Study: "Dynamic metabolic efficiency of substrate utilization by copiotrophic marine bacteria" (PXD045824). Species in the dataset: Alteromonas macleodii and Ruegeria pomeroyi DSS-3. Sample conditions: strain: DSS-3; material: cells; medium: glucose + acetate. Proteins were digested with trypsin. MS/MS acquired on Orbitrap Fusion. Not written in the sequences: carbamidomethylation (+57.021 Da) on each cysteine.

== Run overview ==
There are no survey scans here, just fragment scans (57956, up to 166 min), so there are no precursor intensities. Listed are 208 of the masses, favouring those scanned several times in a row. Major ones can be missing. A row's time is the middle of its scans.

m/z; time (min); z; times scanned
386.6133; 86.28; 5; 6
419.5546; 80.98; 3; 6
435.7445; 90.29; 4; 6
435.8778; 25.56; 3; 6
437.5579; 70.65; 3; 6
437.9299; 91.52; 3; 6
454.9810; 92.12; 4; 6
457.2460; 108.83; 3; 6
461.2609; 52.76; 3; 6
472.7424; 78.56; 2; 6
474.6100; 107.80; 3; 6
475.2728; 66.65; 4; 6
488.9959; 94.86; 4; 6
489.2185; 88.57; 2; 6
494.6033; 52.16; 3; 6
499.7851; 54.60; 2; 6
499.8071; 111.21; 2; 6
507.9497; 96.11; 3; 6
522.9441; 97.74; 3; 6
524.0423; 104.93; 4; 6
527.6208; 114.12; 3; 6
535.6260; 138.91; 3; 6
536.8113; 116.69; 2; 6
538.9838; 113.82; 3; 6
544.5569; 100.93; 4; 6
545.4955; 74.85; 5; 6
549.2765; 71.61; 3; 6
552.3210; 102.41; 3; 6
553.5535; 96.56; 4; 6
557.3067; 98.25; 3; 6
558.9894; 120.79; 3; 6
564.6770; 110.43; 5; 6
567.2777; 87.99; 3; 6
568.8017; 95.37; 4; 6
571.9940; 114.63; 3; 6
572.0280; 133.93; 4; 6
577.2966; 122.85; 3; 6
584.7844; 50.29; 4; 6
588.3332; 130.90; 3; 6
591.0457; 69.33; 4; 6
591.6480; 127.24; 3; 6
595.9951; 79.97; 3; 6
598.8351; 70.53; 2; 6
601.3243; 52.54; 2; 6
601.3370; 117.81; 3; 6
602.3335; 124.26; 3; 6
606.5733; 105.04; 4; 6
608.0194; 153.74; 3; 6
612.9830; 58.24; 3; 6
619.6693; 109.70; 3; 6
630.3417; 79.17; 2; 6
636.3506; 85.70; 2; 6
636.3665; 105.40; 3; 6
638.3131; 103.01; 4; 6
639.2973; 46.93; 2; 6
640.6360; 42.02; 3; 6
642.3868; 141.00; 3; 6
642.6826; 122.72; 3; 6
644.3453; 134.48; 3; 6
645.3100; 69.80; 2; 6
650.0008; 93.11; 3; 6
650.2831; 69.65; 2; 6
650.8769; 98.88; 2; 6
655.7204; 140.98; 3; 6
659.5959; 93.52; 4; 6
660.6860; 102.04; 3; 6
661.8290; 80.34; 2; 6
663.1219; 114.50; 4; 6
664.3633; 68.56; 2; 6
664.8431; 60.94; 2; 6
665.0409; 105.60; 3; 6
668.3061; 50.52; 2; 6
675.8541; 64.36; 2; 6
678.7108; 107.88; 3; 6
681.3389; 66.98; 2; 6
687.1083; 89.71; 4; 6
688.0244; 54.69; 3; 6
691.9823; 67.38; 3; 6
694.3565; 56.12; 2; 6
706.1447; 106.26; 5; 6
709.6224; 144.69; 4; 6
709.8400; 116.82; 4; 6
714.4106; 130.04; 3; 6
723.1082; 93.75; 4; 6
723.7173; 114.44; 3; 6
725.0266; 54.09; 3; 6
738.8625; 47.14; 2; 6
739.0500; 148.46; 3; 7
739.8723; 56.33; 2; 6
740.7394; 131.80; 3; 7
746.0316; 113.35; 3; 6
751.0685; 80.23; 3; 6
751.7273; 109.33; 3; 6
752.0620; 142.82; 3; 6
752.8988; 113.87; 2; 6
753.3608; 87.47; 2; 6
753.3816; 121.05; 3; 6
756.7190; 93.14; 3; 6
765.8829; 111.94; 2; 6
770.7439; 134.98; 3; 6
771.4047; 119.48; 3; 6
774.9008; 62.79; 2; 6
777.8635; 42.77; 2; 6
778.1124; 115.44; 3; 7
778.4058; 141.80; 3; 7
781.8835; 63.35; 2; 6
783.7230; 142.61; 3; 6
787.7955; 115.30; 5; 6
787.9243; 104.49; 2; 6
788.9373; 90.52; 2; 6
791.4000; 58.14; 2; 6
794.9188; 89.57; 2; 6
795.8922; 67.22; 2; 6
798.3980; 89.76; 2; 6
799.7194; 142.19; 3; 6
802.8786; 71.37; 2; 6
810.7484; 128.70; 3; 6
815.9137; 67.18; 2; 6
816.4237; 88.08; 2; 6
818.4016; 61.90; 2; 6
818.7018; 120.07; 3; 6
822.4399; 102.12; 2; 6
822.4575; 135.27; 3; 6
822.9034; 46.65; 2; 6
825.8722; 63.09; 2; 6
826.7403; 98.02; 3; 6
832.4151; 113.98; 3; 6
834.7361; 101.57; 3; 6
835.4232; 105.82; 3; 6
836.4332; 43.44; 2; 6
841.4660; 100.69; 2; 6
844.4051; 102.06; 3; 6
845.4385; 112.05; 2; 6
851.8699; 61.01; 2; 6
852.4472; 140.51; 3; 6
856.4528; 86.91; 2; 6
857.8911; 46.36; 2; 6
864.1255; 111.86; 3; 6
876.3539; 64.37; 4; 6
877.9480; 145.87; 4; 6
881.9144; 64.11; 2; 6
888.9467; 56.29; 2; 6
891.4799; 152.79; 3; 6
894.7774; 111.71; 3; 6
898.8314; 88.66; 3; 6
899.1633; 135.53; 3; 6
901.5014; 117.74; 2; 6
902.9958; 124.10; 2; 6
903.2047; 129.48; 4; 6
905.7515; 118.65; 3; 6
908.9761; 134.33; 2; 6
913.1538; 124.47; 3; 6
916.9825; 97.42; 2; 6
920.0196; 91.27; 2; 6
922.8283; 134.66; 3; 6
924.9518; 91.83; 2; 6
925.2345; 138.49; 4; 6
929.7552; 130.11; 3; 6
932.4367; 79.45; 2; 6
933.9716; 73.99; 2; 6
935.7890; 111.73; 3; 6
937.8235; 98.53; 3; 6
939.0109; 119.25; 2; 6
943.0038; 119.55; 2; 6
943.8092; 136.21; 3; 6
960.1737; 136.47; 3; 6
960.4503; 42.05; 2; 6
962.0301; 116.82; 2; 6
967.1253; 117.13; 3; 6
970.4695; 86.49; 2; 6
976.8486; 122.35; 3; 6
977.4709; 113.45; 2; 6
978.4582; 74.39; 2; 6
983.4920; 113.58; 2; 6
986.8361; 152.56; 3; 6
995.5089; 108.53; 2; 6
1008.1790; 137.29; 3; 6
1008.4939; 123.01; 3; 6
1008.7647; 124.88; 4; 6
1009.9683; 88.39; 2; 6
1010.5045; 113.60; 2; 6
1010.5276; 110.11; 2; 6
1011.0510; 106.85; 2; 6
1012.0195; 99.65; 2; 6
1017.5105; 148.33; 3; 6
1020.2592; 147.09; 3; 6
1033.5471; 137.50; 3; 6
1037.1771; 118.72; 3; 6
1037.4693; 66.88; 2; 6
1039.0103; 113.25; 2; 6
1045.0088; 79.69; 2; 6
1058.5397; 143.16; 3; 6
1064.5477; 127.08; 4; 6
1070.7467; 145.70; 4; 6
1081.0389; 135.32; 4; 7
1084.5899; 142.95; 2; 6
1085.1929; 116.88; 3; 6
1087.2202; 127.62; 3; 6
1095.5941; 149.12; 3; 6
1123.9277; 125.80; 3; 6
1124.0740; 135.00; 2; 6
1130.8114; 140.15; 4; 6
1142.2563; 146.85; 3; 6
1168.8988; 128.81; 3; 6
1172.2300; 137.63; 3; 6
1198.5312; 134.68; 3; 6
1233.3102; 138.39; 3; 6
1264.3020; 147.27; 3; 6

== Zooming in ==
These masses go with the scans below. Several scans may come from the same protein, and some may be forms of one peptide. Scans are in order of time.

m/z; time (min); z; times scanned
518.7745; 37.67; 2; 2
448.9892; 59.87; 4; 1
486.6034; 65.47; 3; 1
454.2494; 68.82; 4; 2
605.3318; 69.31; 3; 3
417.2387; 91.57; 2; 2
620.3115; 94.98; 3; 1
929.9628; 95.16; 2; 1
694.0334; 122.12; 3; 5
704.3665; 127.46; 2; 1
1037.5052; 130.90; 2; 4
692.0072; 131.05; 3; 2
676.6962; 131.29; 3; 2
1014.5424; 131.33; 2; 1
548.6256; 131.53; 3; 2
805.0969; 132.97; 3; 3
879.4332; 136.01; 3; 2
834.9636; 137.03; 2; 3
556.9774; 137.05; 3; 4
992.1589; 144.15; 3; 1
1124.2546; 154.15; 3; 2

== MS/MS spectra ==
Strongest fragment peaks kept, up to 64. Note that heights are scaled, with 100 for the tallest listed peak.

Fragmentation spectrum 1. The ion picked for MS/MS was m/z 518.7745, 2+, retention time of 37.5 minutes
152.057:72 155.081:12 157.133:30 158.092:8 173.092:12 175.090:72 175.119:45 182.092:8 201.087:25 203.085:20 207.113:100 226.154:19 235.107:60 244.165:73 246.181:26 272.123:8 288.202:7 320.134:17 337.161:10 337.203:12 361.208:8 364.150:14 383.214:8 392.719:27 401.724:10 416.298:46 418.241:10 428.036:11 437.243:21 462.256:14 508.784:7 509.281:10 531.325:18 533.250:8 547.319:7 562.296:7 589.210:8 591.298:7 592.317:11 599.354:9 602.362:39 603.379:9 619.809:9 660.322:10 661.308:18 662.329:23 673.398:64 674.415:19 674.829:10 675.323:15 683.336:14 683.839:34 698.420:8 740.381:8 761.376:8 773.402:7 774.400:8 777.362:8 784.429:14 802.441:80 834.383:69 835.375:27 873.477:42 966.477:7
Labelled peaks:
158.092  y1-NH3
173.092  internal-AE-CO
175.119  y1
201.087  internal-AE
207.113  a2
235.107  b2
272.123  internal-AEA
288.202  y2
337.203  y6++
364.150  b3
392.719  y7-H2O++
401.724  y7++
416.298  y3
437.243  y8++
531.325  y4
602.362  y5
673.398  y6
784.429  y7-H2O
802.441  y7
873.477  y8
Proposed peptide: YAEAADKLR
Probability: 0.99
Other contenders: none close
Source protein: Glutamate--tRNA ligase 1 (gltX1, Q5LWB2)
Another precursor seems to contribute: AMGDAETDVK (2+), giving b2 203.085, y2 246.181, y3 361.208, y4 462.256, y5 591.298, y7 777.362, y8 834.383

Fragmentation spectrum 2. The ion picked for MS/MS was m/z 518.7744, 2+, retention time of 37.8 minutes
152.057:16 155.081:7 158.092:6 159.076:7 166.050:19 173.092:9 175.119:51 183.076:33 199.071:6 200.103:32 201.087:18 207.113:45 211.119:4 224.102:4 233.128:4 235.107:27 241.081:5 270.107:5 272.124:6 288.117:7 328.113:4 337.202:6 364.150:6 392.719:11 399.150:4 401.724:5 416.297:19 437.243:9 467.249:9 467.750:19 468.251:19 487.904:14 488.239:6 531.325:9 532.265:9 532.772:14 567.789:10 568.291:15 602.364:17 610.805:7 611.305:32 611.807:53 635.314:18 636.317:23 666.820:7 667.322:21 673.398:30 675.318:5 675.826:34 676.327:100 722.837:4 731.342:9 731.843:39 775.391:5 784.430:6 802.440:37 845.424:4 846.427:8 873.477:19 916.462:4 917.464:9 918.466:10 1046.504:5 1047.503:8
The same precursor as scan 1 and at about the same time. The peaks in common include scan 1's y4, y5, y6, y6++, y7, y7++, y8 and y8++.
Labelled peaks:
158.092  y1-NH3
175.119  y1
207.113  a2
235.107  b2
272.124  internal-AEA
337.202  y6++
364.150  b3
392.719  y7-H2O++
401.724  y7++
416.297  y3
437.243  y8++
531.325  y4
602.364  y5
673.398  y6
784.430  y7-H2O
802.440  y7
873.477  y8
Proposed peptide: YAEAADKLR
Probability: 0.99
Other contenders: none close
Source protein: Glutamate--tRNA ligase 1 (gltX1, Q5LWB2)

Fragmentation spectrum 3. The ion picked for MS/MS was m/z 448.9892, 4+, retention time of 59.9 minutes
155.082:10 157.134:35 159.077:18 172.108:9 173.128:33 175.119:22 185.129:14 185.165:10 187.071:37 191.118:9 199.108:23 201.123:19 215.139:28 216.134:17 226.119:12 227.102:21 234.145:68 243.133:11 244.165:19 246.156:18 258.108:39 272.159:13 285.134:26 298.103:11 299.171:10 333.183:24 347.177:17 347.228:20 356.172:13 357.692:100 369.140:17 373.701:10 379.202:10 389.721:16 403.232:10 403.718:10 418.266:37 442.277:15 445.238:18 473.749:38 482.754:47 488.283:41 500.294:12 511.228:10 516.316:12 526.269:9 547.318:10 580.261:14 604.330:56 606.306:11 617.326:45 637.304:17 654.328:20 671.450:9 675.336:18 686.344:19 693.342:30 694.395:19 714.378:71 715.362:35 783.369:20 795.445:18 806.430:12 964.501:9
Labelled peaks:
155.082  internal-GP
157.134  internal-AL-CO
159.077  internal-TG
185.129  internal-AL
187.071  internal-GE
191.118  a2
201.123  y4-NH3++
215.139  internal-LT
216.134  y2-H2O
226.119  internal-PQ
234.145  y2
258.108  internal-GEA
272.159  internal-LTG
347.177  b6++
347.228  y3
356.172  b3
357.692  y7-H2O++
403.718  b7++
418.266  y4
445.238  b8-H2O++
473.749  b9-H2O++
482.754  b9++
580.261  b5
604.330  y6
675.336  b6-H2O
693.342  b6
714.378  y7-H2O
715.362  y7-NH3
806.430  b7
964.501  b9
Proposed peptide: FAHHSLLTGPQGEALSK
Probability: 0.99
Other contenders: none close
Source protein: Glutamate--tRNA ligase 1 (gltX1, Q5LWB2)

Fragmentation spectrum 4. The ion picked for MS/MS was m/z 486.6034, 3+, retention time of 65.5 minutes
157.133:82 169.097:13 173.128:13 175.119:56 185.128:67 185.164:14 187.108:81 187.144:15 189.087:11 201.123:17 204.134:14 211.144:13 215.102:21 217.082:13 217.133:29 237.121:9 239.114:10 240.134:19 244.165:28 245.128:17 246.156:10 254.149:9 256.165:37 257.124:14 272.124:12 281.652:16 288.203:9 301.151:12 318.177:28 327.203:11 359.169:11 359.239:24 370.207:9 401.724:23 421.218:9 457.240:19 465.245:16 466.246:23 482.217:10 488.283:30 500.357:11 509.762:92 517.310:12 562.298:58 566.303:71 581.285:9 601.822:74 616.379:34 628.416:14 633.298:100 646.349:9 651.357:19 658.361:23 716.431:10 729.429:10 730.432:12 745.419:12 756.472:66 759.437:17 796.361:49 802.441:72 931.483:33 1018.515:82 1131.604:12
Labelled peaks:
157.133  internal-AL-CO
173.128  internal-LS-CO
175.119  y1
185.128  internal-AL
189.087  internal-SE-CO
201.123  internal-LS
217.082  internal-SE
256.165  b3
288.203  y2
327.203  b4
359.239  y3
401.724  y7++
457.240  y8-H2O++
466.246  y8++
488.283  y4
509.762  y9++
566.303  y10++
601.822  y11++
616.379  y5
658.361  y12++
745.419  y6
802.441  y7
931.483  y8
1018.515  y9
1131.604  y10
Proposed peptide: AALALSEGEKEALR
Probability: 0.99
Other contenders: none close
Source protein: Glutamate--tRNA ligase 1 (gltX1, Q5LWB2)
Another precursor seems to contribute: TYRPDYVPFNGK (3+), giving y2 204.134, y3 318.177, b3 421.218, y4 465.245, y5 562.298, b5 633.298, b6 796.361

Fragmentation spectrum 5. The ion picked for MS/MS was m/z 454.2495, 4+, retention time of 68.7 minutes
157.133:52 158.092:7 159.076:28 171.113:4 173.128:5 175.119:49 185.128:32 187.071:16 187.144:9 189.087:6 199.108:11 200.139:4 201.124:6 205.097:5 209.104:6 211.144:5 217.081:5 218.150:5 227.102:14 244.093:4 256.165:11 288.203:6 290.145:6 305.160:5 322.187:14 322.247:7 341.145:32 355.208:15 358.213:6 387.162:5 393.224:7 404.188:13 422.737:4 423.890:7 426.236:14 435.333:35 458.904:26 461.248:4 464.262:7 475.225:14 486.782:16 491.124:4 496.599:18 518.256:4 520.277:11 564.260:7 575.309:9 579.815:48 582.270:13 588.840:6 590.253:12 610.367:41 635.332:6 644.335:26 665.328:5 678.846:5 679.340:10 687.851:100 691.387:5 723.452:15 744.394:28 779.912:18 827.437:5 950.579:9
Against scan 4, the neutral mass is about 356.18 Da heavier. Recurring here: that scan's b3 and y1. Shifted by that mass, divided by the ion's charge: scan 4's y7++ to 579.815 (y10++ here), y8++ to 644.335 (y11++ here), y9++ to 687.851 (y12++ here), y10++ to 744.394 (y13++ here), y11++ to 779.912 (y14++ here).
Labelled peaks:
157.133  internal-AL-CO
158.092  y1-NH3
173.128  internal-LS-CO
175.119  y1
185.128  internal-AL
189.087  internal-SE-CO
201.124  internal-LS
217.081  internal-SE
256.165  b3
358.213  y6++
422.737  y7++
458.904  y12+++
486.782  y8++
496.599  y13+++
520.277  y14+++
579.815  y10++
635.332  y11-H2O++
644.335  y11++
678.846  y12-H2O++
679.340  y12-NH3++
687.851  y12++
744.394  y13++
779.912  y14++
827.437  y7-NH3
Proposed peptide: AALALSEGEKEALRAER
Probability: 0.99
Other contenders: none close
Source protein: Glutamate--tRNA ligase 1 (gltX1, Q5LWB2)
Another precursor seems to contribute: GEPENIIGVVHAK (3+), giving b2 187.071, y2 218.150, y3 355.208, y6 610.367, y7 723.452, y9 950.579

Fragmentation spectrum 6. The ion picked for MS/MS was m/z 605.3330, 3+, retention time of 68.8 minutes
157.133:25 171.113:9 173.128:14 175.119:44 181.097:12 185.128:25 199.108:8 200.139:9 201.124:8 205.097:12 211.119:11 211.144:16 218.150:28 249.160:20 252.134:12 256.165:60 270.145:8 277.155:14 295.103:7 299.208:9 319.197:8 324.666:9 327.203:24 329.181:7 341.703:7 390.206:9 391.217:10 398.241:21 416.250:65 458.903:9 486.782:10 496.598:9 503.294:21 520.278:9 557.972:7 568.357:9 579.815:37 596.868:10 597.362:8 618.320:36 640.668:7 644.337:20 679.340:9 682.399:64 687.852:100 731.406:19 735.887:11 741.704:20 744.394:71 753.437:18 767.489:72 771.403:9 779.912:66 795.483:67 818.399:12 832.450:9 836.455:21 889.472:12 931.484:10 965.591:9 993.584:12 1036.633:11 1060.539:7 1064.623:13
Same neutral mass as scan 5, at another charge and at about the same time. Recurring here: that scan's y1, y8++, y10++, y11++, y12++, y13++, y14++ and y14+++.
Labelled peaks:
175.119  y1
256.165  b3
299.208  a4
327.203  b4
329.181  internal-KEA
486.782  y8++
520.278  y14+++
557.972  y15+++
579.815  y10++
644.337  y11++
679.340  y12-NH3++
687.852  y12++
735.887  y13-NH3++
744.394  y13++
771.403  y14-NH3++
779.912  y14++
836.455  y15++
Proposed peptide: AALALSEGEKEALRAER
Probability: 0.99
Other contenders: none close
Source protein: Glutamate--tRNA ligase 1 (gltX1, Q5LWB2)

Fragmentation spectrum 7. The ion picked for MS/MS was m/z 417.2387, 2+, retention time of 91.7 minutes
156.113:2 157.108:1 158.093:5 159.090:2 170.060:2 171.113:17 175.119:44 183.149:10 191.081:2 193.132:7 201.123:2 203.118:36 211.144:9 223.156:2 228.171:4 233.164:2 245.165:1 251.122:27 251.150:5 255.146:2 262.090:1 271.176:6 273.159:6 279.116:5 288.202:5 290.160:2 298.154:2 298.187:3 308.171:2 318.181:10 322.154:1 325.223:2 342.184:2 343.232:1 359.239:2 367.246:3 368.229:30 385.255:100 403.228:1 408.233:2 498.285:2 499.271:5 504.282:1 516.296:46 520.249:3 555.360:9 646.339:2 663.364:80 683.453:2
Labelled peaks:
157.108  y1-H2O
158.093  y1-NH3
171.113  b2
175.119  y1
183.149  internal-PL-CO
211.144  internal-PL
251.122  internal-FM-CO
271.176  y2-NH3
279.116  internal-FM
288.202  y2
318.181  b3
342.184  internal-MPL
367.246  y3-H2O
368.229  y3-NH3
385.255  y3
408.233  precursor-H2O++
498.285  y4-H2O
499.271  y4-NH3
516.296  y4
646.339  y5-NH3
663.364  y5
Proposed peptide: GLFMPLR
Probability: 0.99
Other contenders: none close
Source protein: Glutamate--tRNA ligase 1 (gltX1, Q5LWB2)

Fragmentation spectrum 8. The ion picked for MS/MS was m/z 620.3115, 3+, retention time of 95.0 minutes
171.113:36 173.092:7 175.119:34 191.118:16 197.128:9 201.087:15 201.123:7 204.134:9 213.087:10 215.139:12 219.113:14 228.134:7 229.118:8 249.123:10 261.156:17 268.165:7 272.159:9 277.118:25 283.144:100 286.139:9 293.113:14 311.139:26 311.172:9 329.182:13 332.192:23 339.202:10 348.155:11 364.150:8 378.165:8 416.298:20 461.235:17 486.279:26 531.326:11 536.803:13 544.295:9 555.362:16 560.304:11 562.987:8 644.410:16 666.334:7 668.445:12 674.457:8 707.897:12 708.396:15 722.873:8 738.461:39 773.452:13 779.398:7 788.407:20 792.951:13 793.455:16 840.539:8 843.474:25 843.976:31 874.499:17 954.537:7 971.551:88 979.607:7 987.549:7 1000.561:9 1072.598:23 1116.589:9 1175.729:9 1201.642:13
Labelled peaks:
175.119  y1
283.144  a2
311.139  b2
348.155  internal-EAF
364.150  internal-YEA
378.165  internal-FET
416.298  y3
486.279  y8++
531.326  y4
536.803  y9++
644.410  y5
773.452  y6
874.499  y7
971.551  y8
1072.598  y9
1201.642  y10
Proposed peptide: FYEAFETPTELDLKR
Probability: 0.99
Other contenders: none close
Source protein: Glutamate--tRNA ligase 1 (gltX1, Q5LWB2)
Another precursor seems to contribute: GDLGVELPVAAVPPIQKR (3+), giving b3 286.139, y6 738.461, y9 979.607, y11 1175.729

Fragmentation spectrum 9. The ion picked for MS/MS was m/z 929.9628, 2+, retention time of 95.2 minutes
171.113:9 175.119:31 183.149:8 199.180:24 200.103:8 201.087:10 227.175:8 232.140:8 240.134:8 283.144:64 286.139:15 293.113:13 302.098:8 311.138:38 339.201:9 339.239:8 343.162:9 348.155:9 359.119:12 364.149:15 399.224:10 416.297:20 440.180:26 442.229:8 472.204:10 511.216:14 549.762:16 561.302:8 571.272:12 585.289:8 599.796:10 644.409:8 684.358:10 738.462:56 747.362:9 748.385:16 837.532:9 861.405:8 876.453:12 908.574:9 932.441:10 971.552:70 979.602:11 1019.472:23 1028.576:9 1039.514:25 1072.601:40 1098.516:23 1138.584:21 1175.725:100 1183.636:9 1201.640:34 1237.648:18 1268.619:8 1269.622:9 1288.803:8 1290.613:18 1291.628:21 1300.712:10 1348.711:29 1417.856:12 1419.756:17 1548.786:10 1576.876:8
Same neutral mass as scan 8, in a different charge state and at about the same time. Shared peaks include scan 8's b2, y1, y3, y5, y8, y9 and y10.
Labelled peaks:
175.119  y1
283.144  a2
311.138  b2
348.155  internal-EAF
364.149  internal-YEA
416.297  y3
440.180  b3
511.216  b4
644.409  y5
971.552  y8
1072.601  y9
1183.636  y10-H2O
1201.640  y10
1348.711  y11
1419.756  y12
1548.786  y13
Proposed peptide: FYEAFETPTELDLKR
Probability: 0.99
Other contenders: none close
Source protein: Glutamate--tRNA ligase 1 (gltX1, Q5LWB2)
Another precursor seems to contribute: GDLGVELPVAAVPPIQKR (2+), giving b3 286.139, b4 343.162, b5 442.229, b6 571.272, b7 684.358, y6 738.462, y7 837.532, y9 979.602, y11 1175.725, y12 1288.803, y13 1417.856

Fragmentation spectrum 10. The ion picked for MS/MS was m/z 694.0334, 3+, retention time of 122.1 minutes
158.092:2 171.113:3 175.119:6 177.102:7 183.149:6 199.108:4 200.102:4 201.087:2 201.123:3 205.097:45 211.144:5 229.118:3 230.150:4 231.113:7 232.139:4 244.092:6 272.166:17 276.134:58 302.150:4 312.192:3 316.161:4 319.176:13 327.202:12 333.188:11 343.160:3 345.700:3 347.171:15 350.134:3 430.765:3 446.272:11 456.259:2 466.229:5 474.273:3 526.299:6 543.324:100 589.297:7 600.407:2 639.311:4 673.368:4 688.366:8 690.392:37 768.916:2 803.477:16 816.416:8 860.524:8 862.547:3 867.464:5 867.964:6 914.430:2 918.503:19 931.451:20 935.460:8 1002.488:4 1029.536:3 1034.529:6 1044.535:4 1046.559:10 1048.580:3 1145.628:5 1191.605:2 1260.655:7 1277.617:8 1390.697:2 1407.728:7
Labelled peaks:
158.092  y1-NH3
171.113  internal-PT-CO
175.119  y1
177.102  a2
183.149  internal-PL-CO
199.108  internal-PT
200.102  internal-GAA
201.123  internal-DL-CO
205.097  b2
211.144  internal-PL
229.118  internal-DL
230.150  internal-TK
232.139  y2
244.092  internal-QD
272.166  y5++
276.134  b3
312.192  internal-PLT
316.161  y3-NH3
319.176  a4
327.202  internal-PTK
333.188  y3
343.160  internal-DVQ
345.700  y6++
347.171  b4
446.272  y4
474.273  internal-PTKF
526.299  y5-NH3
543.324  y5
589.297  internal-PTKFD
639.311  b12++
673.368  b7
688.366  internal-PTKFDV
690.392  y6
803.477  y7
867.464  y15++
867.964  y15++ 13C
918.503  y8
935.460  b9
1029.536  y9-NH3
1034.529  b10
1046.559  y9
1145.628  y10
1260.655  y11
1277.617  b12
1390.697  b13
1407.728  y12
Proposed peptide: FGAAPTKFDVQDLFPLTGR
Probability: 0.99
Other contenders: none close
Source protein: Glutamate--tRNA ligase 1 (gltX1, Q5LWB2)

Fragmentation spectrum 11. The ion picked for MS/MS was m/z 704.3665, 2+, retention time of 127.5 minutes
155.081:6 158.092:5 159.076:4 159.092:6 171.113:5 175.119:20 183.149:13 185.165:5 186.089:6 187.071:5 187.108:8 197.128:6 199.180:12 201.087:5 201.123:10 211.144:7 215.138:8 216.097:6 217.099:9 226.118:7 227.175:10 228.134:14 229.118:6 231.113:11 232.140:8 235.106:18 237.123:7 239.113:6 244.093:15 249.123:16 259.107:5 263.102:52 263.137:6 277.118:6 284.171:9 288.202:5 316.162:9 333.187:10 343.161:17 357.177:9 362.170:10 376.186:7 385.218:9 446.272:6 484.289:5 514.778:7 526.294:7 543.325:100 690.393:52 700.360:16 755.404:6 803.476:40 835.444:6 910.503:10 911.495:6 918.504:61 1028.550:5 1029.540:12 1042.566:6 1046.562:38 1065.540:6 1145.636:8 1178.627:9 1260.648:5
Relative to scan 10, this peptide measures about 672.36 Da lighter. Shared peaks include that scan's y4, y5, y6, y7, y8, y9, y10 and y11. Shifted by that mass: scan 10's b9 to 263.102 (b2 here), b10 to 362.170 (b3 here).
Labelled peaks:
158.092  y1-NH3
159.076  internal-TG
175.119  y1
183.149  internal-PL-CO
197.128  internal-LT-H2O
201.123  internal-DL-CO
211.144  internal-PL
215.138  internal-LT
216.097  internal-QD-CO
228.134  internal-VQ
229.118  internal-DL
232.140  y2
235.106  a2
244.093  internal-QD
263.102  b2
316.162  y3-NH3
333.187  y3
343.161  internal-DVQ
357.177  internal-QDL
362.170  b3
376.186  internal-DLF
446.272  y4
514.778  y9-H2O++
526.294  y5-NH3
543.325  y5
690.393  y6
803.476  y7
918.504  y8
1028.550  y9-H2O
1029.540  y9-NH3
1046.562  y9
1145.636  y10
1260.648  y11
Proposed peptide: FDVQDLFPLTGR
Probability: 0.99
Other contenders: none close
Source protein: Glutamate--tRNA ligase 1 (gltX1, Q5LWB2)

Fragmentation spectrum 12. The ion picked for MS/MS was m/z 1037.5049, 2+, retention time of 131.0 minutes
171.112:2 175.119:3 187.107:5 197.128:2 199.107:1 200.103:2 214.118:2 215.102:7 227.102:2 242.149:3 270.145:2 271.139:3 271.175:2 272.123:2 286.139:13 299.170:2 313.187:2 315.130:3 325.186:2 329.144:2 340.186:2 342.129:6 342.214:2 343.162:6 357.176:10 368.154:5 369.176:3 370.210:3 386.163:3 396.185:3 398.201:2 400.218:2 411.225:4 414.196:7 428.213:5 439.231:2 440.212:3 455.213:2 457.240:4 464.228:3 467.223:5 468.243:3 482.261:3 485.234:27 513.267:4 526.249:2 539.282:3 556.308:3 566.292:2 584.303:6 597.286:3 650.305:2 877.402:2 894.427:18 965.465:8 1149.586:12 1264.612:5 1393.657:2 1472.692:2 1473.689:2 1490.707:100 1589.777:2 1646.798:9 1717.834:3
Labelled peaks:
171.112  internal-VA
175.119  y1
187.107  a2
197.128  internal-VP
199.107  internal-PE-CO
200.103  internal-AAG
214.118  internal-AAA
215.102  b2
227.102  internal-PE
242.149  internal-VAA
271.139  internal-AAAG
286.139  b3
299.170  internal-AAGV
313.187  internal-VAAA
325.186  internal-AGVP
342.129  internal-PED
357.176  b4
400.218  a5
428.213  b5
455.213  internal-PEDL
457.240  a6
464.228  y4
467.223  b6-H2O
485.234  b6
526.249  internal-PEDLA
556.308  a7
566.292  b7-H2O
584.303  b7
597.286  internal-PEDLAA
650.305  y5
877.402  y7-NH3
894.427  y7
965.465  y8
1149.586  y10
1264.612  y11
1393.657  y12
1472.692  y13-H2O
1473.689  y13-NH3
1490.707  y13
1589.777  y14
1646.798  y15
1717.834  y16
Proposed peptide: DVAAAGVPEDLAAPFWSMAR
Probability: 0.99
Other contenders: none close
Source protein: Glutamate--tRNA ligase 1 (gltX1, Q5LWB2)

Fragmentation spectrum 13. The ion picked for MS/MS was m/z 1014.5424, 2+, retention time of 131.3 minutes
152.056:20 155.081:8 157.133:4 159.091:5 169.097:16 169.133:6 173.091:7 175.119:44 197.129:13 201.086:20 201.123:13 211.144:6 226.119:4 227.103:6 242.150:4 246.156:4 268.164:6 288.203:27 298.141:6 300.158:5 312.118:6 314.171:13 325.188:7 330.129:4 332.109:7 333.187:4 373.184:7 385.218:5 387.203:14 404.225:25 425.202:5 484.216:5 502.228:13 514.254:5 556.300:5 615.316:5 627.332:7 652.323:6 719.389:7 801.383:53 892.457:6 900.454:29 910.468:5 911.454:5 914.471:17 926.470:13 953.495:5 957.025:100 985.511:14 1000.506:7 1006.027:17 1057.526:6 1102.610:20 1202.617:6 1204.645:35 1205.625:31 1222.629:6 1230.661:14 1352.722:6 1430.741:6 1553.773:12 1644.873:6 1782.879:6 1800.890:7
Labelled peaks:
175.119  y1
201.123  a2
246.156  y2
325.188  internal-VQP
385.218  b3
926.470  b8
957.025  y17++
1006.027  precursor-NH3++
1102.610  y10
1230.661  y11
Proposed peptide: DLREQGVQPMALLSLMAR
Probability: 0.90
Other contenders: none close
Source protein: Glutamate--tRNA ligase 1 (gltX1, Q5LWB2)
Another precursor seems to contribute: EAELLAPFAADLPPGTLEGYALPQGDGTAR (3+), giving b2 201.086, b3 330.129, y4 404.225, b5 556.300, b6 627.332, y8 801.383, y9 914.471, y10 985.511

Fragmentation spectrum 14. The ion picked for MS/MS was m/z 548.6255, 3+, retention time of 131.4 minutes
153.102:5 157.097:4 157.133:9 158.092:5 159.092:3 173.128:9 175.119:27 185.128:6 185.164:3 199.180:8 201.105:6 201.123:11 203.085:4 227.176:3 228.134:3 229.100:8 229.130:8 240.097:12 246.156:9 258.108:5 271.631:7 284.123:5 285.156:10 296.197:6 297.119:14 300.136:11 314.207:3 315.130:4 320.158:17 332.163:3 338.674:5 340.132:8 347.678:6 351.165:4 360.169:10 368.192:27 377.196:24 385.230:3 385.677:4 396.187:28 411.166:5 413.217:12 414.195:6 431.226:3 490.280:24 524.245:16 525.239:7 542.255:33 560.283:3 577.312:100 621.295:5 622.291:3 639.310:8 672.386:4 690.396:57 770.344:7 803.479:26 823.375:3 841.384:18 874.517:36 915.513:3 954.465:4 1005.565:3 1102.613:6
Relative to scan 13, this peptide measures about 384.22 Da lighter. Shared peaks include scan 13's y1, y2 and y10. Moved by the same mass: that scan's b8 to 542.255 (b5 here).
Labelled peaks:
157.097  internal-GV
157.133  internal-AL-CO
158.092  y1-NH3
173.128  internal-LS-CO
175.119  y1
185.128  internal-AL
199.180  internal-LL-CO
201.105  internal-PM-CO
201.123  internal-LS
203.085  internal-MA
227.176  internal-LL
228.134  internal-VQ
229.100  internal-PM
229.130  y2-NH3
240.097  b2-H2O
246.156  y2
258.108  b2
285.156  internal-QGV
296.197  internal-LLS-H2O
297.119  b3-H2O
300.136  internal-PMA
314.207  internal-LLS
315.130  b3
332.163  internal-SLM
360.169  y3-NH3
377.196  y3
396.187  b4-H2O
413.217  internal-QGVQ
414.195  b4
490.280  y4
524.245  b5-H2O
542.255  b5
560.283  y5-NH3
577.312  y5
621.295  b6-H2O
639.310  b6
672.386  y6-H2O
690.396  y6
770.344  b7
803.479  y7
823.375  b8-H2O
841.384  b8
874.517  y8
954.465  b9
1005.565  y9
1102.613  y10
Proposed peptide: EQGVQPMALLSLMAR
Probability: 0.99
Other contenders: none close
Source protein: Glutamate--tRNA ligase 1 (gltX1, Q5LWB2)

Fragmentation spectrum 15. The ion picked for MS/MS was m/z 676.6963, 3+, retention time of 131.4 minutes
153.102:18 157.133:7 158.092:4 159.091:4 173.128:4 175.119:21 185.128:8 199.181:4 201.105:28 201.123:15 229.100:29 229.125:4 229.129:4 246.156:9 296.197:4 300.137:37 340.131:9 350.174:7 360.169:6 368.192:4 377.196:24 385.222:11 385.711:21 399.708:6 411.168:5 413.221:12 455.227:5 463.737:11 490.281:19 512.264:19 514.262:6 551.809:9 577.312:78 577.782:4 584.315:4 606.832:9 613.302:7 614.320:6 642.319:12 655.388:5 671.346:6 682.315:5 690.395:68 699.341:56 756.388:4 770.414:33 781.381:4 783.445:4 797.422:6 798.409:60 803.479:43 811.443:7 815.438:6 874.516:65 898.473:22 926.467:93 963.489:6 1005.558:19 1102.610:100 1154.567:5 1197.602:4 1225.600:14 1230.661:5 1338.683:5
The same neutral mass as scan 13, in a different charge state and at about the same time. Shared peaks include scan 13's b3, b8, y1, y2, y10 and y11.
Labelled peaks:
157.133  internal-AL-CO
158.092  y1-NH3
175.119  y1
185.128  internal-AL
201.105  internal-PM-CO
201.123  a2
229.100  internal-PM
229.129  y2-NH3
246.156  y2
300.137  internal-PMA
350.174  b6++
360.169  y3-NH3
368.192  b3-NH3
377.196  y3
385.222  b3
399.708  b7++
413.221  internal-PMAL
455.227  b8-NH3++
463.737  b8++
490.281  y4
512.264  b9++
514.262  b4
551.809  y10++
577.312  y5
577.782  b10++
606.832  y11-H2O++
613.302  b11++
642.319  b5
671.346  a6
682.315  b6-NH3
690.395  y6
699.341  b6
770.414  a7
781.381  b7-NH3
798.409  b7
803.479  y7
874.516  y8
898.473  a8
926.467  b8
1005.558  y9
1102.610  y10
1154.567  b10
1197.602  a11
1225.600  b11
1230.661  y11
1338.683  b12
Proposed peptide: DLREQGVQPMALLSLMAR
Probability: 0.99
Other contenders: none close
Source protein: Glutamate--tRNA ligase 1 (gltX1, Q5LWB2)

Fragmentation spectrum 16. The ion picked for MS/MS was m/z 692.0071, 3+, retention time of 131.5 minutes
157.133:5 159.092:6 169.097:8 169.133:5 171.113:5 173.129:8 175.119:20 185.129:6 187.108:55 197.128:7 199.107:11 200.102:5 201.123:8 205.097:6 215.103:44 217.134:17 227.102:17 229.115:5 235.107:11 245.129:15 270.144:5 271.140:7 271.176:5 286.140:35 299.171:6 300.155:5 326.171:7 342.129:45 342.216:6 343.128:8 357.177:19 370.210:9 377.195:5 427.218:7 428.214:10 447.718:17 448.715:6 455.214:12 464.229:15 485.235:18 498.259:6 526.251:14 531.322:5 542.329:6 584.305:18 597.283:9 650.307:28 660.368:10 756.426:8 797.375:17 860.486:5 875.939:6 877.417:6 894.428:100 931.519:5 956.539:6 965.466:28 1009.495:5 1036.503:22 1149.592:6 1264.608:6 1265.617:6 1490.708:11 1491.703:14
Same neutral mass as scan 12, at another charge. Shared peaks include scan 12's y1, y4, y5, y7, y8, y10, y11 and y13.
Labelled peaks:
157.133  internal-LA-CO
159.092  Imm-W
169.097  internal-AP
169.133  internal-VP-CO
171.113  internal-VA
175.119  y1
185.129  internal-LA
187.108  a2
197.128  internal-VP
199.107  internal-PE-CO
200.102  internal-AAG
215.103  b2
217.134  internal-PF-CO
227.102  internal-PE
245.129  internal-PF
271.140  internal-AAAG
286.140  b3
299.171  internal-AAGV
300.155  internal-DLA
326.171  internal-VPE
342.129  internal-PED
357.177  b4
377.195  y3
428.214  b5
447.718  y7++
455.214  internal-PEDL
464.229  y4
485.235  b6
526.251  internal-PEDLA
584.305  b7
650.307  y5
797.375  y6
894.428  y7
965.466  y8
1036.503  y9
1149.592  y10
1264.608  y11
1265.617  y11 13C
1490.708  y13
1491.703  y13 13C
Proposed peptide: DVAAAGVPEDLAAPFWSMAR
Probability: 0.99
Other contenders: none close
Source protein: Glutamate--tRNA ligase 1 (gltX1, Q5LWB2)

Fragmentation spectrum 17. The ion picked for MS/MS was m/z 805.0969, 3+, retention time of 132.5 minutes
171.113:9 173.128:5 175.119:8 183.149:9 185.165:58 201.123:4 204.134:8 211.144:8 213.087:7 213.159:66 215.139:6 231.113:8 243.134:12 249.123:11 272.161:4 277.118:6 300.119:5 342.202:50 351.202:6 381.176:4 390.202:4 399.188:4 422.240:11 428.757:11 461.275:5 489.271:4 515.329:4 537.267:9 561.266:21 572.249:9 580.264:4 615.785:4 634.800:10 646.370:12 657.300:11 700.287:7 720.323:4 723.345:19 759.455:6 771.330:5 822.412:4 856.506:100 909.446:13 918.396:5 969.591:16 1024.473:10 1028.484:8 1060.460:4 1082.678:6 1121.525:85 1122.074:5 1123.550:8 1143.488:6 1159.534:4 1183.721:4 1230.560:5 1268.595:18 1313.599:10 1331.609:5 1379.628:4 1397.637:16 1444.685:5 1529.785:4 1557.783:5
Labelled peaks:
171.113  b2
175.119  y1
272.161  b3
428.757  y7++
515.329  y4
580.264  b11++
615.785  b12++
646.370  y5
657.300  b13-H2O++
759.455  y6
856.506  y7
969.591  y8
1028.484  b10
1082.678  y9
1183.721  y10
1230.560  b12
1313.599  b13-H2O
1331.609  b13
1444.685  b14
1529.785  a15
1557.783  b15
Proposed peptide: AVTGMERGPEMATLLPLMQVIR
Probability: 0.99
Other contenders: none close
Source protein: Glutamate--tRNA ligase 1 (gltX1, Q5LWB2)
Another precursor seems to contribute: VLEFPDSVWDAFGK (2+), giving y2 204.134, b2 213.159, b3 342.202, y3 351.202, y4 422.240, b4 489.271, y5 537.267, y6 723.345, y7 822.412, y8 909.446, y9 1024.473, y10 1121.525, y11 1268.595, y12 1397.637

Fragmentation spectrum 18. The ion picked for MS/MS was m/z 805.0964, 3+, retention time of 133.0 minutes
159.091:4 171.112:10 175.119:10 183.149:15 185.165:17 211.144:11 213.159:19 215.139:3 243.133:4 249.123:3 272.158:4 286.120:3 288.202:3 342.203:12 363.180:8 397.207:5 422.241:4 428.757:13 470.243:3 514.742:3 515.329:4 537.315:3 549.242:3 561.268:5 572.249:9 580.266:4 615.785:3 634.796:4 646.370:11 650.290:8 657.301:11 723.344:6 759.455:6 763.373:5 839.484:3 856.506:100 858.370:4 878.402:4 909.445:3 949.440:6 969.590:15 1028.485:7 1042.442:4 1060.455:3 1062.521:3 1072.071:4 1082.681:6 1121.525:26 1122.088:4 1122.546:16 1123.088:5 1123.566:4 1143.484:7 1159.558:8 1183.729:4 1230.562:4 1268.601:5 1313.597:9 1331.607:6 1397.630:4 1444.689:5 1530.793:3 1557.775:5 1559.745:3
The same precursor as scan 17 and at about the same time. The peaks in common include that scan's y4, y5, y6, y7, y7++, y8, y9 and y10.
Labelled peaks:
171.112  b2
175.119  y1
183.149  internal-LP-CO
211.144  internal-LP
215.139  internal-TL
272.158  b3
288.202  y2
428.757  y7++
470.243  internal-PLMQ
514.742  b10++
515.329  y4
580.266  b11++
615.785  b12++
646.370  y5
657.301  b13-H2O++
759.455  y6
839.484  y7-NH3
856.506  y7
969.590  y8
1028.485  b10
1082.681  y9
1122.088  y20++
1183.729  y10
1230.562  b12
1313.597  b13-H2O
1331.607  b13
1444.689  b14
1557.775  b15
Proposed peptide: AVTGMERGPEMATLLPLMQVIR
Probability: 0.99
Other contenders: none close
Source protein: Glutamate--tRNA ligase 1 (gltX1, Q5LWB2)
Another precursor seems to contribute: VLEFPDSVWDAFGK (2+), giving b2 213.159, b3 342.203, y4 422.241, y6 723.344, y8 909.445, y10 1121.525, y11 1268.601, y12 1397.630

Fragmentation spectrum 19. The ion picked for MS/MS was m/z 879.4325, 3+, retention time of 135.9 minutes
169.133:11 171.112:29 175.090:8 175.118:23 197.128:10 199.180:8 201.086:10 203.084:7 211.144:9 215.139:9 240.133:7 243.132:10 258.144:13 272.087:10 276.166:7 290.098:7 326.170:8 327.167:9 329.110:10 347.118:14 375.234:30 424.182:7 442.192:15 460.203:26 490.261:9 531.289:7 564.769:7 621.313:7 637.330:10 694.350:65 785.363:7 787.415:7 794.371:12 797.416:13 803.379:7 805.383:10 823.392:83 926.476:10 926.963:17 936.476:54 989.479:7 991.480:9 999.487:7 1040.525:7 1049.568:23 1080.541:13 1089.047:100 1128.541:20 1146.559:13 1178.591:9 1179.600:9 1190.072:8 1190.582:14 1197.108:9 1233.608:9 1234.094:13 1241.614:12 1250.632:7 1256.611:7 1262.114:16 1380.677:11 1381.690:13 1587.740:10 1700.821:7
Labelled peaks:
169.133  internal-PV-CO
171.112  b2
175.090  internal-MA-CO
175.118  y1
197.128  internal-PV
201.086  internal-AE
203.084  internal-MA
215.139  internal-EL-CO
240.133  b3-H2O
243.132  internal-EL
258.144  b3
272.087  internal-SSD-H2O
276.166  y2
290.098  internal-SSD
326.170  internal-PVE
327.167  b4-H2O
347.118  internal-GSSD
375.234  y3
442.192  b5-H2O
460.203  b5
490.261  y4
637.330  y5
694.350  y6
785.363  b8
794.371  b15++
805.383  y7-H2O
823.392  y7
926.476  y16++
936.476  y8
991.480  b19-H2O++
1040.525  y18++
1049.568  y9
1080.541  y19-NH3++
1089.047  y19++
1146.559  y20++
1178.591  y10
1179.600  y10 13C
1190.072  y21++
1190.582  y21++ 13C
1256.611  b12
1262.114  y23++
1380.677  y12
1381.690  y12 13C
1587.740  b15
1700.821  b16
Proposed peptide: LGSSDPVELRSDMAELIEGFDVTR
Probability: 0.99
Other contenders: none close
Source protein: Glutamate--tRNA ligase 1 (gltX1, Q5LWB2)

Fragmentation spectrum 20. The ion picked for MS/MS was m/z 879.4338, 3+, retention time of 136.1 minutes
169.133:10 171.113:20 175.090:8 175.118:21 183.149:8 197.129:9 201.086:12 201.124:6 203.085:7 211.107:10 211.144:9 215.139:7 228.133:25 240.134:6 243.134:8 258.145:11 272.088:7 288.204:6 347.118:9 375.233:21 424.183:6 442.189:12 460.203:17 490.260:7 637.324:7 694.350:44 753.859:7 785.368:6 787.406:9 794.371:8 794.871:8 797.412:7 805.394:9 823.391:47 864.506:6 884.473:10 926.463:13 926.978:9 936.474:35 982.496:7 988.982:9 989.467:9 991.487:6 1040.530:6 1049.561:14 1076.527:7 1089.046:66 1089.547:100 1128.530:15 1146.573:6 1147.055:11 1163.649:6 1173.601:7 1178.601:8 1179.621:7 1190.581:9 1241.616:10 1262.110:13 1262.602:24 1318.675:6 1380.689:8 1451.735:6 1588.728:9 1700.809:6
The same precursor as scan 19 and at about the same time. The peaks in common include that scan's y9, y10, y12, y16++, y18++, y19++, y20++ and y23++.
Labelled peaks:
169.133  internal-PV-CO
171.113  b2
175.090  internal-MA-CO
175.118  y1
197.129  internal-PV
201.086  internal-AE
201.124  internal-VT
203.085  internal-MA
215.139  internal-EL-CO
240.134  b3-H2O
243.134  internal-EL
258.145  b3
347.118  internal-GSSD
375.233  y3
442.189  b5-H2O
460.203  b5
490.260  y4
637.324  y5
694.350  y6
785.368  b8
794.371  b15++
794.871  b15++ 13C
805.394  y7-H2O
823.391  y7
926.463  y16++
936.474  y8
991.487  b19-H2O++
1040.530  y18++
1049.561  y9
1089.046  y19++
1089.547  y19++ 13C
1146.573  y20++
1178.601  y10
1262.110  y23++
1262.602  y23++ 13C
1380.689  y12
1700.809  b16
Proposed peptide: LGSSDPVELRSDMAELIEGFDVTR
Probability: 0.99
Other contenders: none close
Source protein: Glutamate--tRNA ligase 1 (gltX1, Q5LWB2)

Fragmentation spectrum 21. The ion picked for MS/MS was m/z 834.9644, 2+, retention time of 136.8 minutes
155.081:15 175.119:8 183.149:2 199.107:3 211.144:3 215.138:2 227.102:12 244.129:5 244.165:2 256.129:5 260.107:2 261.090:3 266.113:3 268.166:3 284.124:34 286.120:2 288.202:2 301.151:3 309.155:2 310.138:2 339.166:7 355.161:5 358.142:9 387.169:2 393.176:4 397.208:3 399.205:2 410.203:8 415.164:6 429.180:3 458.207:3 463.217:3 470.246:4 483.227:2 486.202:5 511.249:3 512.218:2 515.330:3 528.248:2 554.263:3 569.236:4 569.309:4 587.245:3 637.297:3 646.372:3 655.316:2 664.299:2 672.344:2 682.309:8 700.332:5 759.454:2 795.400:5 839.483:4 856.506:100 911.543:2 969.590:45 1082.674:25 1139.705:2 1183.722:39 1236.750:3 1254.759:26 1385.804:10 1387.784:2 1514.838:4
Against scan 18, this peptide measures about 744.35 Da lighter. The peaks in common include scan 18's y2, y4, y5, y6, y7, y8, y9 and y10. Moved by the same mass: scan 18's b10 to 284.124 (b3 here), b12 to 486.202 (b5 here), b13 to 587.245 (b6 here), b14 to 700.332 (b7 here).
Labelled peaks:
155.081  b2
175.119  y1
183.149  internal-LP-CO
199.107  internal-PE-CO
211.144  internal-LP
215.138  internal-TL
227.102  internal-PE
256.129  a3
260.107  internal-MQ
261.090  internal-EM
266.113  b3-H2O
284.124  b3
288.202  y2
358.142  internal-PEM
387.169  a4
415.164  b4
429.180  internal-PEMA
458.207  a5
470.246  internal-PLMQ
486.202  b5
515.330  y4
569.236  b6-H2O
569.309  internal-PLMQV
587.245  b6
646.372  y5
700.332  b7
759.454  y6
795.400  b8-H2O
839.483  y7-NH3
856.506  y7
969.590  y8
1082.674  y9
1183.722  y10
1236.750  y11-H2O
1254.759  y11
1385.804  y12
1514.838  y13
Proposed peptide: GPEMATLLPLMQVIR
Probability: 0.99
Other contenders: none close
Source protein: Glutamate--tRNA ligase 1 (gltX1, Q5LWB2)

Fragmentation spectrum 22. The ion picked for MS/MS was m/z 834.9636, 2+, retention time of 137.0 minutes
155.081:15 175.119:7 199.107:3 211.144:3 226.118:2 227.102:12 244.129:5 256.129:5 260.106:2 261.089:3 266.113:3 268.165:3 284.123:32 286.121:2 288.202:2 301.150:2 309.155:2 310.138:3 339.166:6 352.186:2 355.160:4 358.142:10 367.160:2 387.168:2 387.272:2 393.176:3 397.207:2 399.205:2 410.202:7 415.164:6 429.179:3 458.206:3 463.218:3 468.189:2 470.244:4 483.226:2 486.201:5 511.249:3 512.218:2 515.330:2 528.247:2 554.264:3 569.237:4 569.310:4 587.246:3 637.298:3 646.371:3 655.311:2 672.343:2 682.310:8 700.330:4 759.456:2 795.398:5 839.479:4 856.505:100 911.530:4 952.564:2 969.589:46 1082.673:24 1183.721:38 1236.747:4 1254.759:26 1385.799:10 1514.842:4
Same precursor as scan 21 and at about the same time. Shared peaks include scan 21's y6, y7, y8, y9, y10, y11, y12 and y13.
Labelled peaks:
155.081  b2
175.119  y1
199.107  internal-PE-CO
211.144  internal-LP
227.102  internal-PE
256.129  a3
260.106  internal-MQ
261.089  internal-EM
266.113  b3-H2O
284.123  b3
288.202  y2
358.142  internal-PEM
387.168  a4
387.272  y3
415.164  b4
429.179  internal-PEMA
458.206  a5
468.189  b5-H2O
470.244  internal-PLMQ
486.201  b5
515.330  y4
569.237  b6-H2O
569.310  internal-PLMQV
587.246  b6
646.371  y5
700.330  b7
759.456  y6
795.398  b8-H2O
839.479  y7-NH3
856.505  y7
952.564  y8-NH3
969.589  y8
1082.673  y9
1183.721  y10
1236.747  y11-H2O
1254.759  y11
1385.799  y12
1514.842  y13
Proposed peptide: GPEMATLLPLMQVIR
Probability: 0.99
Other contenders: none close
Source protein: Glutamate--tRNA ligase 1 (gltX1, Q5LWB2)

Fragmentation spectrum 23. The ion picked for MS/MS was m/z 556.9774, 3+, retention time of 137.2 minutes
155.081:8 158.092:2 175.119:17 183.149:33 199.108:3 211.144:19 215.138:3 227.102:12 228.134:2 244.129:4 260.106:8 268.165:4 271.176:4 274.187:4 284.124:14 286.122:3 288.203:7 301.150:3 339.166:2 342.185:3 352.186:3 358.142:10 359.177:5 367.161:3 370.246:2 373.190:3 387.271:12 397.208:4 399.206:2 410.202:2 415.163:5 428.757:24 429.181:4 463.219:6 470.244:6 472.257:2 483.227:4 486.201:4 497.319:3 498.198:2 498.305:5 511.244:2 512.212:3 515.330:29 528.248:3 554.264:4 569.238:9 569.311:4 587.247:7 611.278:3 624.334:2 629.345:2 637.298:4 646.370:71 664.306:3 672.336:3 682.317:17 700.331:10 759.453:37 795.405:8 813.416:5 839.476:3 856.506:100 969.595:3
The same neutral mass as scan 22, at another charge and at about the same time. Shared peaks include that scan's y1, y2, y3, y4, y5, y6, y7 and y8.
Labelled peaks:
155.081  b2
158.092  y1-NH3
175.119  y1
183.149  internal-LP-CO
199.108  internal-PE-CO
211.144  internal-LP
215.138  internal-TL
227.102  internal-PE
228.134  internal-QV
260.106  internal-MQ
271.176  y2-NH3
284.124  b3
288.203  y2
342.185  internal-PLM
358.142  internal-PEM
359.177  internal-MQV
370.246  y3-NH3
373.190  internal-LMQ
387.271  y3
415.163  b4
428.757  y7++
429.181  internal-PEMA
470.244  internal-PLMQ
472.257  internal-LMQV
486.201  b5
497.319  y4-H2O
498.305  y4-NH3
515.330  y4
569.238  b6-H2O
569.311  internal-PLMQV
587.247  b6
629.345  y5-NH3
646.370  y5
672.336  a7
682.317  b7-H2O
700.331  b7
759.453  y6
795.405  b8-H2O
813.416  b8
839.476  y7-NH3
856.506  y7
969.595  y8
Proposed peptide: GPEMATLLPLMQVIR
Probability: 0.99
Other contenders: none close
Source protein: Glutamate--tRNA ligase 1 (gltX1, Q5LWB2)

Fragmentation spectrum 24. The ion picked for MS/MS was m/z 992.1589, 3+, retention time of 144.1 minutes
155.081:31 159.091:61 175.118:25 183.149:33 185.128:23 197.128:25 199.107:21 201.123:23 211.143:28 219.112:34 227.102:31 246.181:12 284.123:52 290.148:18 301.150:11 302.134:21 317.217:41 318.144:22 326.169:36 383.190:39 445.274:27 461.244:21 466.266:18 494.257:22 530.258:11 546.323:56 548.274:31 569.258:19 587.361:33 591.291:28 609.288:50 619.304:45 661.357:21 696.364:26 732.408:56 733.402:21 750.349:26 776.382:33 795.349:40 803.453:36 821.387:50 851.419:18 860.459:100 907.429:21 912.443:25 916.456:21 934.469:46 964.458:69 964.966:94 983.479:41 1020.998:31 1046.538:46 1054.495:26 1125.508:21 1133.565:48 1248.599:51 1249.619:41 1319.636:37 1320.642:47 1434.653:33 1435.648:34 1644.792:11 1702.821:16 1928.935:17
Labelled peaks:
155.081  internal-GP
159.091  Imm-W
183.149  internal-LP-CO
185.128  internal-AL
199.107  internal-PE-CO
201.123  internal-VT
211.143  internal-LP
219.112  b2
227.102  internal-PE
246.181  y2
284.123  internal-PEG
301.150  internal-TQA
302.134  internal-TEA
317.217  y3
326.169  internal-PLD
383.190  internal-GPLD
445.274  y4
494.257  internal-PEGPL
530.258  b5-H2O
546.323  y5
548.274  b5
609.288  internal-PEGPLD
619.304  b6
732.408  y6
750.349  b7
803.453  y7
821.387  b8
851.419  y16++
860.459  y8
907.429  y17-NH3++
916.456  b9-H2O
934.469  b9
964.458  y18++
964.966  y18++ 13C
1020.998  y19++
1046.538  y9
1133.565  y10
1248.599  y11
1319.636  y12
1320.642  y25-NH3++
1434.653  y13
1435.648  y13 13C
1644.792  y15
1928.935  b19
Proposed peptide: AFVTEAMALLPEGPLDADSWGAWTQAVK
Probability: 0.99
Other contenders: none close
Source protein: Glutamate--tRNA ligase 1 (gltX1, Q5LWB2)

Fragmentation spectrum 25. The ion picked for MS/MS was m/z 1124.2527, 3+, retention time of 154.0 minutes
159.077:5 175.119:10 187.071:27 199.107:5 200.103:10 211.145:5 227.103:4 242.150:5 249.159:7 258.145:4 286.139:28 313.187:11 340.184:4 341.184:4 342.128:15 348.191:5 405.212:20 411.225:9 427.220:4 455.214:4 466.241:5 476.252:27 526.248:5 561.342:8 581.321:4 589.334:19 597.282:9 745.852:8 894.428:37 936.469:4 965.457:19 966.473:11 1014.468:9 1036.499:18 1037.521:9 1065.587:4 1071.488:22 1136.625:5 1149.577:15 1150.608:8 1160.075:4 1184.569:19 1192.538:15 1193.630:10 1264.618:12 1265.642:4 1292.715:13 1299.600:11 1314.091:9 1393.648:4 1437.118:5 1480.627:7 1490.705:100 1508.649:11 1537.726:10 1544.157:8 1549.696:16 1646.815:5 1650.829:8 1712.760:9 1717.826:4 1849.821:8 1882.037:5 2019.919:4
Relative to scan 16, this peptide measures about 1296.74 Da heavier. The peaks in common include scan 16's y1, y7, y8, y9, y10, y11 and y13.
Labelled peaks:
175.119  y1
199.107  internal-PE-CO
200.103  internal-QA
211.145  internal-LP
227.103  internal-PE
242.150  internal-LQ
249.159  a2
313.187  internal-LQA
340.184  internal-PLE
342.128  internal-PED
405.212  b3
411.225  internal-PLEA
455.214  internal-PEDL
476.252  b4
526.248  internal-PEDLA
561.342  a5
589.334  b5
597.282  internal-PEDLAA
745.852  y13++
894.428  y7
965.457  y8
1036.499  y9
1037.521  y20++
1149.577  y10
1264.618  y11
1393.648  y12
1490.705  y13
1646.815  y15
1717.826  y16
Proposed peptide: YLQALPLEAVAKDVAAAGVPEDLAAPFWSMAR
Probability: 0.90
Other contenders: none close
Source protein: Glutamate--tRNA ligase 1 (gltX1, Q5LWB2)
Another precursor seems to contribute: DAVAGSNMNEGGSYGIHYSYDLGGGASFEAGYR (3+), giving b2 187.071, b3 286.139, y4 466.241, y10 1014.468, y11 1071.488, y12 1184.569, y13 1299.600, y15 1549.696, y16 1712.760, y19 2019.919

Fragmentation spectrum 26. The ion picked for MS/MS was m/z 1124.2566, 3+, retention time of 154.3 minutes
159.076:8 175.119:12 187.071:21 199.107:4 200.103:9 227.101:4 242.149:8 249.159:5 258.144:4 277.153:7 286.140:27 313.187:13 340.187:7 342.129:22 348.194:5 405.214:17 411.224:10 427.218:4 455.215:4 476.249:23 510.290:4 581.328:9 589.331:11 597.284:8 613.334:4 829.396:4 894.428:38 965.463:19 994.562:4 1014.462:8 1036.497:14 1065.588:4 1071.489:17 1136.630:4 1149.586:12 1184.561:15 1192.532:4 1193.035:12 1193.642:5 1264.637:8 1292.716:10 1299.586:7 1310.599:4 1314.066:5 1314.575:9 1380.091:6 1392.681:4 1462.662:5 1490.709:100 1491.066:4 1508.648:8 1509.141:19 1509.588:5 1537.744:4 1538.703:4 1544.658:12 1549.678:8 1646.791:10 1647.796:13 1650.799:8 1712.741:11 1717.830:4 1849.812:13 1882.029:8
Same precursor as scan 25 and at about the same time. Recurring here: scan 25's y1, y7, y8, y9, y10, y13, y15 and y16.
Labelled peaks:
175.119  y1
199.107  internal-PE-CO
200.103  internal-QA
227.101  internal-PE
242.149  internal-LQ
249.159  a2
277.153  b2
313.187  internal-LQA
340.187  internal-PLE
342.129  internal-PED
405.214  b3
411.224  internal-PLEA
455.215  internal-PEDL
476.249  b4
510.290  internal-PLEAV
581.328  internal-PLEAVA
589.331  b5
597.284  internal-PEDLAA
894.428  y7
965.463  y8
1036.497  y9
1149.586  y10
1490.709  y13
1646.791  y15
1647.796  y15 13C
1717.830  y16
Proposed peptide: YLQALPLEAVAKDVAAAGVPEDLAAPFWSMAR
Probability: 0.90
Other contenders: none close
Source protein: Glutamate--tRNA ligase 1 (gltX1, Q5LWB2)
Another precursor seems to contribute: DAVAGSNMNEGGSYGIHYSYDLGGGASFEAGYR (3+), giving b2 187.071, b3 286.140, y10 1014.462, y11 1071.489, y12 1184.561, y13 1299.586, y14 1462.662, y15 1549.678, y16 1712.741, y17 1849.812

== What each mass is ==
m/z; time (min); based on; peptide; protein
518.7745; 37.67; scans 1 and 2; YAEAADKLR; gltX1
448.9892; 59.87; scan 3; FAHHSLLTGPQGEALSK; gltX1
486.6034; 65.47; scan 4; AALALSEGEKEALR; gltX1
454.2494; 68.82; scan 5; AALALSEGEKEALRAER; gltX1
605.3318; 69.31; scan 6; AALALSEGEKEALRAER; gltX1
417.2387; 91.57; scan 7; GLFMPLR; gltX1
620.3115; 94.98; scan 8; FYEAFETPTELDLKR; gltX1
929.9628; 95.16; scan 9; FYEAFETPTELDLKR; gltX1
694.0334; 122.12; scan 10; FGAAPTKFDVQDLFPLTGR; gltX1
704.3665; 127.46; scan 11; FDVQDLFPLTGR; gltX1
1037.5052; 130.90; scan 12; DVAAAGVPEDLAAPFWSMAR; gltX1
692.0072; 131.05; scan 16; DVAAAGVPEDLAAPFWSMAR; gltX1
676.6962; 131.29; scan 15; DLREQGVQPMALLSLMAR; gltX1
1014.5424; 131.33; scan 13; DLREQGVQPMALLSLMAR; gltX1
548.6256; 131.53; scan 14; EQGVQPMALLSLMAR; gltX1
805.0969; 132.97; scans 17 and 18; AVTGMERGPEMATLLPLMQVIR; gltX1
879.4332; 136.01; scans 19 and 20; LGSSDPVELRSDMAELIEGFDVTR; gltX1
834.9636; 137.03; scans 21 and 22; GPEMATLLPLMQVIR; gltX1
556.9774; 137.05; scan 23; GPEMATLLPLMQVIR; gltX1
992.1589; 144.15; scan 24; AFVTEAMALLPEGPLDADSWGAWTQAVK; gltX1
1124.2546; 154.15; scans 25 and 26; YLQALPLEAVAKDVAAAGVPEDLAAPFWSMAR; gltX1

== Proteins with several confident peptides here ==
- Scans 1, 2, 3, 4, 5, 6, 7, 8, 9, 10, 11, 12, 13, 14, 15, 16, 17, 18, 19, 20, 21, 22, 23, 24, 25 and 26: 16 peptides of Glutamate--tRNA ligase 1 (gltX1, Q5LWB2). These scans cover residues 82-90, 95-109, 124-140, 228-244, 253-345, 375-402, 411-417 and 419-440 of its 443 residues.